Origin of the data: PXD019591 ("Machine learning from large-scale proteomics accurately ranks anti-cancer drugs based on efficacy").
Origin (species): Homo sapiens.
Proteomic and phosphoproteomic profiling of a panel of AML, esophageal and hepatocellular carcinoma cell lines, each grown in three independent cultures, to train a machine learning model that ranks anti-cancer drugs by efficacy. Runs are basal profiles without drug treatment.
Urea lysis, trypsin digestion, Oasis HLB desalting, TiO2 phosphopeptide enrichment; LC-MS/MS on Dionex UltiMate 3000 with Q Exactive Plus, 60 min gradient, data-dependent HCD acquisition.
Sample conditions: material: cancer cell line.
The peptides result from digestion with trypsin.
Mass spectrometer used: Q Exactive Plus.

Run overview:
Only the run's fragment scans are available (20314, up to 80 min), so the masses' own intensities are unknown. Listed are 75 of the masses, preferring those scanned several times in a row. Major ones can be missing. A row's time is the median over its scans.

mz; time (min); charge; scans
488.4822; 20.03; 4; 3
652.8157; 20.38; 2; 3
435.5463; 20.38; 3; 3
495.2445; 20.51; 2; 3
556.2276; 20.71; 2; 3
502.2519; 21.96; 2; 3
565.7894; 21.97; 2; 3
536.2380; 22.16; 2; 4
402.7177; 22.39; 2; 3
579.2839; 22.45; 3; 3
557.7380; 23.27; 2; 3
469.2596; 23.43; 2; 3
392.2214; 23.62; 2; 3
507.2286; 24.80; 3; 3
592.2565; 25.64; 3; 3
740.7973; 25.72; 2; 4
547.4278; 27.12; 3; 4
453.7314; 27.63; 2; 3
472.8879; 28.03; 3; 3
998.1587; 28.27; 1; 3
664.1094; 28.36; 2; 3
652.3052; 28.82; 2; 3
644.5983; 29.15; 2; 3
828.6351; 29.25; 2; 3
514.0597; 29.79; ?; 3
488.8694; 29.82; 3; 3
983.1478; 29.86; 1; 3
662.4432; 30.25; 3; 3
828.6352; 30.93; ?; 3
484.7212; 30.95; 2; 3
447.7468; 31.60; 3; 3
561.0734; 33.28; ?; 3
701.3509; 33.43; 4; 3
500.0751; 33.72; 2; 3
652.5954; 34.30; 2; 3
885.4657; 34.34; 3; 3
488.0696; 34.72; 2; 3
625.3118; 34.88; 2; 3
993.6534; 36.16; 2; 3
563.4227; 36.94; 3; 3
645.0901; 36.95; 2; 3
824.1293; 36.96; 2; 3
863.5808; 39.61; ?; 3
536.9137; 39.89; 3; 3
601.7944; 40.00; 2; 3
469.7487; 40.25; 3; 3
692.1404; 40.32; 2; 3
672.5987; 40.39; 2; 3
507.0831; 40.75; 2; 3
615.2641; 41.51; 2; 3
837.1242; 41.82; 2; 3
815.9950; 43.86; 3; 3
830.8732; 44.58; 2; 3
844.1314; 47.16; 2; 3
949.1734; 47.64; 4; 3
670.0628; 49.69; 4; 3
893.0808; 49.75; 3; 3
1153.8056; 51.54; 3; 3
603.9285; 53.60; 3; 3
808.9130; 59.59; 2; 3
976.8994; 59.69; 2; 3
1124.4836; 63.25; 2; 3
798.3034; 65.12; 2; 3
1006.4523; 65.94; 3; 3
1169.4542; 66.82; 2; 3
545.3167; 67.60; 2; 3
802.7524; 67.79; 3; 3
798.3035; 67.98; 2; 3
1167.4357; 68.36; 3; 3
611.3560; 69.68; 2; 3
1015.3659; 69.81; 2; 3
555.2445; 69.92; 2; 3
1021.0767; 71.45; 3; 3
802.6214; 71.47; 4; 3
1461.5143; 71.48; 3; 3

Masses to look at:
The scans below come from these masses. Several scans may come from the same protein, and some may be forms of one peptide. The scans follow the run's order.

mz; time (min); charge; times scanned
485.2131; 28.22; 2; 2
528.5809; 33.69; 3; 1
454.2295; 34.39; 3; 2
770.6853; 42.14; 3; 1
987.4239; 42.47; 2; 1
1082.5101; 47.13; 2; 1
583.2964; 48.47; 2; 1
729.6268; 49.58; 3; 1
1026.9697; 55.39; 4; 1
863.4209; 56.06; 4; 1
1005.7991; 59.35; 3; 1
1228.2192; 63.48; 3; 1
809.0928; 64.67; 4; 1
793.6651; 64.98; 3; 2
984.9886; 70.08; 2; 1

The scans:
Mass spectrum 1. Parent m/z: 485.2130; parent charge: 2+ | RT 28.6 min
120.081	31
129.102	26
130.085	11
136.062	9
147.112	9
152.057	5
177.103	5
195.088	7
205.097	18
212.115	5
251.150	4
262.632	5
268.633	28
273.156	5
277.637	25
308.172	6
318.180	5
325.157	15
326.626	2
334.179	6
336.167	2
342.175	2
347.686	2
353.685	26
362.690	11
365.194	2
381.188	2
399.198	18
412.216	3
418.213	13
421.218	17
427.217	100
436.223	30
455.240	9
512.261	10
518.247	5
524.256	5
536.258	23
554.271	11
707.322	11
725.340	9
Ranking:
1) FGLHGSS[Phospho]GK	weak, 60%
2) FGLHGS[Phospho]SGK	very weak, 35%
Protein: Isoform 2 of Exocyst complex component 1 (EXOC1, Q9NV70-2)
Ion assignments (first sequence):
120.081	31	F immonium
129.102	26	y1-H2O
130.085	11	y1-NH3
136.062	9	?
147.112	9	y1
152.057	5	?
177.103	5	a2
195.088	7	?
205.097	18	b2
212.115	5	?
251.150	4	?
262.632	5	?
268.633	28	?
273.156	5	y3-H3PO4
277.637	25	y6-H3PO4^2+
308.172	6	int(GLH)
318.180	5	b3
325.157	15	?
326.626	2	y6^2+
334.179	6	y7-H3PO4^2+
336.167	2	?
342.175	2	?
347.686	2	?
353.685	26	?
362.690	11	y8-H3PO4^2+
365.194	2	int(GLHG)
381.188	2	?
399.198	18	?
412.216	3	?
418.213	13	?
421.218	17	?
427.217	100	?
436.223	30	precursor-H3PO4^2+
455.240	9	b4
512.261	10	b5
518.247	5	?
524.256	5	?
536.258	23	?
554.271	11	y6-H3PO4
707.322	11	?
725.340	9	b8-H3PO4

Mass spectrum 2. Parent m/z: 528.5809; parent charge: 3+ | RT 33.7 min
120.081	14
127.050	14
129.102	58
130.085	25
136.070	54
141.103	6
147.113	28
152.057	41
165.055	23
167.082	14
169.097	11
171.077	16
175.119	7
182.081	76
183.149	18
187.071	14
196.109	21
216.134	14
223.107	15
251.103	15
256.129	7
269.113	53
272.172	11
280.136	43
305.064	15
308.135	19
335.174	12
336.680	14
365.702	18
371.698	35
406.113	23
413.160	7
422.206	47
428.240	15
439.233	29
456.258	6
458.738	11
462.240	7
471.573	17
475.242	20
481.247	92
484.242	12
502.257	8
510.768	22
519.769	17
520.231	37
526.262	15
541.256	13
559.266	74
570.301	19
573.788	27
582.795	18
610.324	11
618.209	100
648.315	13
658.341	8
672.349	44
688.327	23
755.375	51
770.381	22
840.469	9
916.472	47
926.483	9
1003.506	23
Ranking:
1) TS[Phospho]PSKSPFLHSGMK	strong, 90%
2) T[Phospho]SPSKSPFLHSGMK	very weak, 10%
Protein: AT-rich interactive domain-containing protein 1A (ARID1A, O14497)
Ion assignments (first sequence):
120.081	14	F immonium
127.050	14	?
129.102	58	y1-H2O
130.085	25	y1-NH3
136.070	54	?
141.103	6	?
147.113	28	y1
152.057	41	?
165.055	23	?
167.082	14	?
169.097	11	?
171.077	16	b2-H3PO4
175.119	7	?
182.081	76	?
183.149	18	?
187.071	14	?
196.109	21	?
216.134	14	?
223.107	15	?
251.103	15	?
256.129	7	?
269.113	53	?
272.172	11	?
280.136	43	y5^2+
305.064	15	?
308.135	19	?
335.174	12	y3
336.680	14	y6^2+
365.702	18	?
371.698	35	?
406.113	23	?
413.160	7	int(HSGM)
422.206	47	y4
428.240	15	?
439.233	29	y12^3+
456.258	6	?
458.738	11	y8^2+
462.240	7	?
471.573	17	?
475.242	20	?
481.247	92	?
484.242	12	?
502.257	8	y9^2+
510.768	22	?
519.769	17	?
520.231	37	?
526.262	15	?
541.256	13	y5-H2O
559.266	74	y5
570.301	19	?
573.788	27	?
582.795	18	?
610.324	11	?
618.209	100	?
648.315	13	?
658.341	8	y12^2+
672.349	44	y6
688.327	23	?
755.375	51	?
770.381	22	?
840.469	9	?
916.472	47	y8
926.483	9	?
1003.506	23	y9

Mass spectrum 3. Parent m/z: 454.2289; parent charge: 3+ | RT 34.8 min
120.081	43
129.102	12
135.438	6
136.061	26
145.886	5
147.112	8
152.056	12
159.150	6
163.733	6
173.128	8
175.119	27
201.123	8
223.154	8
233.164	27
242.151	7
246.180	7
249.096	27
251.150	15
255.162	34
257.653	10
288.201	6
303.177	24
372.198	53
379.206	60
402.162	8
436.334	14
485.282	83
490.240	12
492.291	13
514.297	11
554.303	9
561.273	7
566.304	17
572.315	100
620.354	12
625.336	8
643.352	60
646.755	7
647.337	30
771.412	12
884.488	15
Ranking:
1) LQHLQASLS[Phospho]QR	very strong, 99%
Protein: ATP-dependent DNA helicase Q4 (RECQL4, O94761)
Ion assignments:
120.081	43	?
129.102	12	?
135.438	6	?
136.061	26	?
145.886	5	?
147.112	8	?
152.056	12	?
159.150	6	?
163.733	6	?
173.128	8	int(SL-CO)
175.119	27	y1
201.123	8	int(SL)
223.154	8	int(HL-CO)
233.164	27	?
242.151	7	b2
246.180	7	?
249.096	27	?
251.150	15	int(HL)
255.162	34	?
257.653	10	?
288.201	6	?
303.177	24	y2
372.198	53	y3-H3PO4
379.206	60	b3
402.162	8	?
436.334	14	?
485.282	83	y4-H3PO4
490.240	12	?
492.291	13	b4
514.297	11	?
554.303	9	?
561.273	7	?
566.304	17	?
572.315	100	y5-H3PO4
620.354	12	b5
625.336	8	?
643.352	60	y6-H3PO4
646.755	7	?
647.337	30	?
771.412	12	y7-H3PO4
884.488	15	y8-H3PO4

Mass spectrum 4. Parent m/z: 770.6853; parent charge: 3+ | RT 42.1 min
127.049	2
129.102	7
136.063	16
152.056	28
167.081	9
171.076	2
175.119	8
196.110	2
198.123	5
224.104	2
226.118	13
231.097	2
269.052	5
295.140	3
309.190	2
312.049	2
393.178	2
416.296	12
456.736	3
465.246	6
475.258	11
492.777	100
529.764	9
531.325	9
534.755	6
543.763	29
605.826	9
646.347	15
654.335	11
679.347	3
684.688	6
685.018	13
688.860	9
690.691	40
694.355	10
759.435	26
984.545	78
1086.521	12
Ranking:
1) TS[Phospho]PLKDNPS[Phospho]PEPQLDDIKR	strong, 95%
2) T[Phospho]SPLKDNPS[Phospho]PEPQLDDIKR	very weak, 5%
Protein: ELL-associated factor 1 (EAF1, Q96JC9)
Ion assignments (first sequence):
127.049	2	?
129.102	7	?
136.063	16	?
152.056	28	?
167.081	9	?
171.076	2	b2-H3PO4
175.119	8	y1
196.110	2	?
198.123	5	int(PQ-CO)
224.104	2	?
226.118	13	int(PQ)
231.097	2	?
269.052	5	b2
295.140	3	b5-H2O^2+
309.190	2	?
312.049	2	?
393.178	2	?
416.296	12	y3
456.736	3	?
465.246	6	?
475.258	11	?
492.777	100	y8^2+
529.764	9	?
531.325	9	y4
534.755	6	?
543.763	29	?
605.826	9	y10^2+
646.347	15	y5
654.335	11	?
679.347	3	?
684.688	6	?
685.018	13	?
688.860	9	y12-H3PO4^2+
690.691	40	?
694.355	10	?
759.435	26	y6
984.545	78	y8
1086.521	12	?

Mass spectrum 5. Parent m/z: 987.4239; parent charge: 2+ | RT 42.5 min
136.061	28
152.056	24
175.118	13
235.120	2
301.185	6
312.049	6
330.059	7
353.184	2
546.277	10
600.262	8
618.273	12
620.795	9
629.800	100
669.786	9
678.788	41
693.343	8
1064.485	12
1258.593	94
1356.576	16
Ranking:
1) LGGSTSDPPSS[Phospho]QSFSFHR	very weak, 35%
2) LGGSTSDPPS[Phospho]SQSFSFHR	very weak, 30%
3) LGGSTSDPPSSQS[Phospho]FSFHR	very weak, 25%
Protein: Beta-1-syntrophin (SNTB1, Q13884)
Ion assignments (first sequence):
136.061	28	?
152.056	24	?
175.118	13	y1
235.120	2	?
301.185	6	?
312.049	6	?
330.059	7	?
353.184	2	?
546.277	10	y4
600.262	8	b7-H2O
618.273	12	b7
620.795	9	?
629.800	100	y11-H3PO4^2+
669.786	9	y11-H2O^2+
678.788	41	y11^2+
693.343	8	y5
1064.485	12	y9-H3PO4
1258.593	94	y11-H3PO4
1356.576	16	y11

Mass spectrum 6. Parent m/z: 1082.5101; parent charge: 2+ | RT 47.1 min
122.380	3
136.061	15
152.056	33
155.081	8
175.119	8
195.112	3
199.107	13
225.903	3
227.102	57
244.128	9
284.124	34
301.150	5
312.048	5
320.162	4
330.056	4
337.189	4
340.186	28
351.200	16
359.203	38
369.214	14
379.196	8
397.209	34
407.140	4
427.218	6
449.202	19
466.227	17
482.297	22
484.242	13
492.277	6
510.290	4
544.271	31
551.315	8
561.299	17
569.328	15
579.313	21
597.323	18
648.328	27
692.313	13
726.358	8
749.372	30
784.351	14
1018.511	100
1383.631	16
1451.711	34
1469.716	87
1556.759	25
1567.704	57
Ranking:
1) LGPELSPSPTS[Phospho]PTATSTTPSR	strong, 95%
Protein: mRNA decay activator protein ZFP36 (ZFP36, P26651)
Ion assignments:
122.380	3	?
136.061	15	?
152.056	33	?
155.081	8	int(GP)
175.119	8	y1
195.112	3	?
199.107	13	int(PT)
225.903	3	?
227.102	57	int(PE)
244.128	9	?
284.124	34	int(GPE)
301.150	5	?
312.048	5	?
320.162	4	?
330.056	4	?
337.189	4	?
340.186	28	int(PEL)
351.200	16	?
359.203	38	y3
369.214	14	a4
379.196	8	b4-H2O
397.209	34	b4
407.140	4	?
427.218	6	int(PELS)
449.202	19	?
466.227	17	?
482.297	22	a5
484.242	13	?
492.277	6	b5-H2O
510.290	4	b5
544.271	31	y5-NH3
551.315	8	?
561.299	17	y5
569.328	15	a6
579.313	21	b6-H2O
597.323	18	b6
648.328	27	y6
692.313	13	y13^2+
726.358	8	?
749.372	30	y7
784.351	14	y15^2+
1018.511	100	y10
1383.631	16	y13
1451.711	34	?
1469.716	87	y15-H3PO4
1556.759	25	y16-H3PO4
1567.704	57	y15

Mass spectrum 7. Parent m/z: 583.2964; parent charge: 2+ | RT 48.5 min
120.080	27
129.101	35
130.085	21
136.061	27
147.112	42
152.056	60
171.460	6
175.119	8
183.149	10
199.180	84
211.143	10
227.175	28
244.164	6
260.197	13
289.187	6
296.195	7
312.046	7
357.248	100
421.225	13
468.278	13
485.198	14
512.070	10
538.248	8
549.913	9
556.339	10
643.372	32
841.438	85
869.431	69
Ranking:
1) LLS[Phospho]ESAQPLK	very strong, 99%
Protein: Thioredoxin-related transmembrane protein 1 (TMX1, Q9H3N1)
Ion assignments:
120.080	27	?
129.101	35	y1-H2O
130.085	21	y1-NH3
136.061	27	?
147.112	42	y1
152.056	60	?
171.460	6	?
175.119	8	?
183.149	10	int(PL-CO)
199.180	84	a2
211.143	10	int(PL)
227.175	28	b2
244.164	6	?
260.197	13	y2
289.187	6	?
296.195	7	b3-H3PO4
312.046	7	?
357.248	100	y3
421.225	13	y8-H3PO4^2+
468.278	13	y4-NH3
485.198	14	?
512.070	10	?
538.248	8	?
549.913	9	?
556.339	10	y5
643.372	32	y6
841.438	85	y8-H3PO4
869.431	69	?

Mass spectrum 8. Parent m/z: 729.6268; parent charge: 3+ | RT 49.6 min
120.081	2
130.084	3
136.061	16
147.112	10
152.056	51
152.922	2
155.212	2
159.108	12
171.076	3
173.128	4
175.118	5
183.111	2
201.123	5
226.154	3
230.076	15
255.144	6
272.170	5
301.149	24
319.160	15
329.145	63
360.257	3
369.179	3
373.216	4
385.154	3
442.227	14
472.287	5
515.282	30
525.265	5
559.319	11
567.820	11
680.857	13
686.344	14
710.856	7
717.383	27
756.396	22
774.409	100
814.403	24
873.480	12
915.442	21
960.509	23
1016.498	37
Ranking:
1) TS[Phospho]STC[Carbamidomethyl]SNES[Phospho]LSVGGTSVTPR	very weak, 25%
2) TSS[Phospho]TC[Carbamidomethyl]SNES[Phospho]LSVGGTSVTPR	very weak, 10%
3) T[Phospho]SSTC[Carbamidomethyl]SNES[Phospho]LSVGGTSVTPR	very weak, 10%
4) TS[Phospho]STC[Carbamidomethyl]S[Phospho]NESLSVGGTSVTPR	very weak, 10%
Protein: TBC1 domain family member 4 (TBC1D4, O60343), if the peptide is right
Ion assignments (first sequence):
120.081	2	?
130.084	3	?
136.061	16	?
147.112	10	?
152.056	51	?
152.922	2	?
155.212	2	?
159.108	12	?
171.076	3	b2-H3PO4
173.128	4	?
175.118	5	y1
183.111	2	?
201.123	5	?
226.154	3	?
230.076	15	?
255.144	6	y2-NH3
272.170	5	y2
301.149	24	int(SVGG)
319.160	15	?
329.145	63	?
360.257	3	?
369.179	3	?
373.216	4	y3
385.154	3	?
442.227	14	?
472.287	5	y4
515.282	30	?
525.265	5	?
559.319	11	y5
567.820	11	?
680.857	13	?
686.344	14	?
710.856	7	?
717.383	27	y7
756.396	22	y8-H2O
774.409	100	y8
814.403	24	?
873.480	12	y9
915.442	21	?
960.509	23	y10
1016.498	37	?

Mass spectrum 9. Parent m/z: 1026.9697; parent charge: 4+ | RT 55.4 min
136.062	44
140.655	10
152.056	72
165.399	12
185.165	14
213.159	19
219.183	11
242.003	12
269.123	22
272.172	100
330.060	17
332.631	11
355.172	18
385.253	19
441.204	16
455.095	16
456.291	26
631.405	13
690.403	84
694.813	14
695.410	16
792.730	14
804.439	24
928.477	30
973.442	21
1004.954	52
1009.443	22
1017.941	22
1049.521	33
Ranking: unknown

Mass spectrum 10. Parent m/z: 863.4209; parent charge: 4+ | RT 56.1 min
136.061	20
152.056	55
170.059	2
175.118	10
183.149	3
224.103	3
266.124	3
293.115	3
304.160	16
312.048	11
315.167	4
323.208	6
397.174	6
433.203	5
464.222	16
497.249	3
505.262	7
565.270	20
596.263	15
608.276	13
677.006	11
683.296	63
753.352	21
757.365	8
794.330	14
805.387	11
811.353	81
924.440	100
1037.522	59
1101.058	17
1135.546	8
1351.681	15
Ranking: unknown

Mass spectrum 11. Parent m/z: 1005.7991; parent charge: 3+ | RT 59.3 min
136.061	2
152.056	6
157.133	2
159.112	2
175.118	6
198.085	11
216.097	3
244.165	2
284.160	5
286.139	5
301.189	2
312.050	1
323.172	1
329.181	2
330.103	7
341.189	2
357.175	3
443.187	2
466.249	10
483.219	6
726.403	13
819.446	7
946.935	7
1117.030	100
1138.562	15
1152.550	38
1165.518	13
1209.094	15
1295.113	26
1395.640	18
Ranking:
1) GSALGDLAPSRPPSFS[Phospho]PC[Carbamidomethyl]PAEDLFPGHR	moderate, 70%
2) GSALGDLAPSRPPS[Phospho]FSPC[Carbamidomethyl]PAEDLFPGHR	very weak, 15%
Protein: Leucine-rich repeat and calponin homology domain-containing protein 4 (LRCH4, O75427)
Ion assignments (first sequence):
136.061	2	?
152.056	6	?
157.133	2	?
159.112	2	?
175.118	6	y1
198.085	11	b3-H2O
216.097	3	b3
244.165	2	?
284.160	5	?
286.139	5	int(LGD)
301.189	2	?
312.050	1	?
323.172	1	?
329.181	2	b4
330.103	7	?
341.189	2	?
357.175	3	int(ALGD)
443.187	2	?
466.249	10	y4
483.219	6	b6-H2O
726.403	13	y6
819.446	7	?
946.935	7	y17-H3PO4^2+
1117.030	100	y20-H3PO4^2+
1138.562	15	y10
1152.550	38	y21-H3PO4^2+
1165.518	13	?
1209.094	15	y22-H3PO4^2+
1295.113	26	y24-H3PO4^2+
1395.640	18	y12

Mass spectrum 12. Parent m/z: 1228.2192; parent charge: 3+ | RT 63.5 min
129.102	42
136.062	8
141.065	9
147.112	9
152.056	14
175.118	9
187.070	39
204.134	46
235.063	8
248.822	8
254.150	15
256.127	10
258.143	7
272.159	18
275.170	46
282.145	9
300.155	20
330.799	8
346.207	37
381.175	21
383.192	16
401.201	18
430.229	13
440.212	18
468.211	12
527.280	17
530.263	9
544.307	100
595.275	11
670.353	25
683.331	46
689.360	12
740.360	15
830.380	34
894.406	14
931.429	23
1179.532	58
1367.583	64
Ranking:
1) EGITGPPADSSKPIGPDDAIDALSSDFTC[Carbamidomethyl]GS[Phospho]PTAAGK	strong, 90%
Protein: Calpastatin (CAST, P20810)
Ion assignments:
129.102	42	y1-H2O
136.062	8	?
141.065	9	?
147.112	9	y1
152.056	14	?
175.118	9	?
187.070	39	b2
204.134	46	y2
235.063	8	?
248.822	8	?
254.150	15	?
256.127	10	int(TGP)
258.143	7	y3-NH3
272.159	18	a3
275.170	46	y3
282.145	9	b3-H2O
300.155	20	b3
330.799	8	?
346.207	37	y4
381.175	21	int(PPAD)
383.192	16	b4-H2O
401.201	18	b4
430.229	13	y5-NH3
440.212	18	b5-H2O
468.211	12	?
527.280	17	y6-NH3
530.263	9	?
544.307	100	y6
595.275	11	?
670.353	25	y8-H3PO4
683.331	46	?
689.360	12	?
740.360	15	?
830.380	34	y9-H3PO4
894.406	14	?
931.429	23	y10-H3PO4
1179.532	58	?
1367.583	64	y14-H3PO4

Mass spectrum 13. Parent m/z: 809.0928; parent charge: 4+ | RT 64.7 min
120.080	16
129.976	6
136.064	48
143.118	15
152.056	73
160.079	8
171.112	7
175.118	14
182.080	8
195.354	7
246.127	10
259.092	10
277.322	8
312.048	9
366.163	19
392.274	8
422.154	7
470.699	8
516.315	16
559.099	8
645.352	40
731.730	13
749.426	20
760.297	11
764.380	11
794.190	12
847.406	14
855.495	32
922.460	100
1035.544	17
Ranking:
1) MT[Phospho]EEEVEMLVAGHEDSNGC[Carbamidomethyl]INYEELVR	very weak, 30%
2) MTEEEVEMLVAGHEDS[Phospho]NGC[Carbamidomethyl]INYEELVR	very weak, 30%
Protein: a variant or close relative of Myosin light polypeptide 6 (MYL6, P60660), if the peptide is right
Ion assignments (first sequence):
120.080	16	?
129.976	6	?
136.064	48	?
143.118	15	?
152.056	73	?
160.079	8	?
171.112	7	?
175.118	14	y1
182.080	8	?
195.354	7	?
246.127	10	?
259.092	10	?
277.322	8	?
312.048	9	?
366.163	19	?
392.274	8	?
422.154	7	int(YEE)
470.699	8	?
516.315	16	y4
559.099	8	?
645.352	40	y5
731.730	13	?
749.426	20	?
760.297	11	?
764.380	11	?
794.190	12	?
847.406	14	?
855.495	32	?
922.460	100	y7
1035.544	17	y8

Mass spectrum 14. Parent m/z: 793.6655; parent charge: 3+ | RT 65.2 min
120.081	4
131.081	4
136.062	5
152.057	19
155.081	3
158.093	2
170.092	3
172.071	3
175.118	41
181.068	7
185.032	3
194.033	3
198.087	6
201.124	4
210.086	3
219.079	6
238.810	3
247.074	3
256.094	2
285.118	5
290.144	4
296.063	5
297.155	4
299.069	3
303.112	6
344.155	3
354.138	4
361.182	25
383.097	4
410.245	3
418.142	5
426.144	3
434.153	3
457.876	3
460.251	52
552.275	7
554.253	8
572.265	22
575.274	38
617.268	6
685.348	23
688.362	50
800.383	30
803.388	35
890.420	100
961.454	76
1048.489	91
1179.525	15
Ranking:
1) S[Phospho]QSSSLLDMGNMSASDLDVADR	very strong, 98%
Protein: Isoform 2 of Exocyst complex component 1 (EXOC1, Q9NV70-2) (or a close relative)
Ion assignments:
120.081	4	?
131.081	4	?
136.062	5	?
152.057	19	?
155.081	3	?
158.093	2	y1-NH3
170.092	3	?
172.071	3	int(GN)
175.118	41	y1
181.068	7	?
185.032	3	?
194.033	3	?
198.087	6	b2-H3PO4
201.124	4	int(SL)
210.086	3	?
219.079	6	int(MS)
238.810	3	?
247.074	3	int(DM)
256.094	2	?
285.118	5	b3-H3PO4
290.144	4	y2
296.063	5	b2
297.155	4	?
299.069	3	?
303.112	6	int(MGN)
344.155	3	y3-NH3
354.138	4	?
361.182	25	y3
383.097	4	b3
410.245	3	?
418.142	5	?
426.144	3	?
434.153	3	int(MGNM)
457.876	3	?
460.251	52	y4
552.275	7	?
554.253	8	?
572.265	22	b6-H3PO4
575.274	38	y5
617.268	6	?
685.348	23	b7-H3PO4
688.362	50	y6
800.383	30	b8-H3PO4
803.388	35	y7
890.420	100	y8
961.454	76	y9
1048.489	91	y10
1179.525	15	y11

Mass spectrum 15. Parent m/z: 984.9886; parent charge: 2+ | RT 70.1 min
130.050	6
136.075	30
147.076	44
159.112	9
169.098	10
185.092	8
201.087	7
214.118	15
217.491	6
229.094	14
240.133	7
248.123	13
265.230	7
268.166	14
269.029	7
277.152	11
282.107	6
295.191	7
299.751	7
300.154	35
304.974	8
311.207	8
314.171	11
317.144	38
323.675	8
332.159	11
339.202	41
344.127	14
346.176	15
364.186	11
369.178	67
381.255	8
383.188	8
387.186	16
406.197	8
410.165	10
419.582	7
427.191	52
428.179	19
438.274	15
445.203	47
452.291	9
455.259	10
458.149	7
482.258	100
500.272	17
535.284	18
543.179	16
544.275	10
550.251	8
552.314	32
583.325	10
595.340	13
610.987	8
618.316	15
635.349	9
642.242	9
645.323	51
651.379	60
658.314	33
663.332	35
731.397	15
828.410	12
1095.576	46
Ranking:
1) IYSVEALPVAAVNVQS[Phospho]TQ	very strong, 98%
Protein: FAST kinase domain-containing protein 2, mitochondrial (FASTKD2, Q9NYY8)
Ion assignments:
130.050	6	y1-NH3
136.075	30	Y immonium
147.076	44	y1
159.112	9	?
169.098	10	?
185.092	8	?
201.087	7	?
214.118	15	?
217.491	6	?
229.094	14	?
240.133	7	?
248.123	13	y2
265.230	7	?
268.166	14	int(PVA)
269.029	7	?
277.152	11	b2
282.107	6	?
295.191	7	?
299.751	7	?
300.154	35	int(VEA)
304.974	8	?
311.207	8	?
314.171	11	int(EAL)
317.144	38	y3-H3PO4
323.675	8	?
332.159	11	?
339.202	41	int(PVAA)
344.127	14	?
346.176	15	b3-H2O
364.186	11	b3
369.178	67	?
381.255	8	?
383.188	8	?
387.186	16	int(SVEA)
406.197	8	?
410.165	10	?
419.582	7	?
427.191	52	?
428.179	19	?
438.274	15	?
445.203	47	y4-H3PO4
452.291	9	?
455.259	10	?
458.149	7	?
482.258	100	?
500.272	17	?
535.284	18	?
543.179	16	y4
544.275	10	y5-H3PO4
550.251	8	?
552.314	32	int(PVAAVN)
583.325	10	?
595.340	13	?
610.987	8	?
618.316	15	?
635.349	9	?
642.242	9	y5
645.323	51	b6-H2O
651.379	60	?
658.314	33	y6-H3PO4
663.332	35	b6
731.397	15	?
828.410	12	y8-H3PO4
1095.576	46	y11-H3PO4

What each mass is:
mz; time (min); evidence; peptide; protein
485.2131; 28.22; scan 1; FGLHGSS[Phospho]GK (site uncertain); EXOC1
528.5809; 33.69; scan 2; TS[Phospho]PSKSPFLHSGMK (site uncertain); ARID1A
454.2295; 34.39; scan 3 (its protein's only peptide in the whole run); LQHLQASLS[Phospho]QR; RECQL4 (rests on one peptide)
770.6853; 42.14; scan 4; TS[Phospho]PLKDNPS[Phospho]PEPQLDDIKR (site uncertain); EAF1
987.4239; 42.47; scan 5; LGGSTSDPPSS[Phospho]QSFSFHR (site uncertain); SNTB1
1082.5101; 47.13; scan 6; LGPELSPSPTS[Phospho]PTATSTTPSR; ZFP36
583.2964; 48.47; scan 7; LLS[Phospho]ESAQPLK; TMX1
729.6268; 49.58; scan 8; TS[Phospho]STC[Carbamidomethyl]SNES[Phospho]LSVGGTSVTPR (only a guess); TBC1D4, if the peptide is right
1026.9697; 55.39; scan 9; not assigned; -
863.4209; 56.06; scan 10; not assigned; -
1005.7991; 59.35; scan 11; GSALGDLAPSRPPSFS[Phospho]PC[Carbamidomethyl]PAEDLFPGHR (site uncertain); LRCH4
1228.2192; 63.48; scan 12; EGITGPPADSSKPIGPDDAIDALSSDFTC[Carbamidomethyl]GS[Phospho]PTAAGK; CAST
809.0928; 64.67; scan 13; MT[Phospho]EEEVEMLVAGHEDSNGC[Carbamidomethyl]INYEELVR (only a guess); a variant or close relative of MYL6, if the peptide is right
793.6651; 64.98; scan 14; S[Phospho]QSSSLLDMGNMSASDLDVADR; EXOC1 (or a close relative)
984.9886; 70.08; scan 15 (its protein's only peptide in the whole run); IYSVEALPVAAVNVQS[Phospho]TQ; FASTKD2 (rests on one peptide)

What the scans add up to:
- Scans 1 and 14: 2 peptides of Isoform 2 of Exocyst complex component 1 (EXOC1, Q9NV70-2). These scans cover residues 443-451 and 472-493 of its 879 residues. 1 of the peptides could also come from a close relative.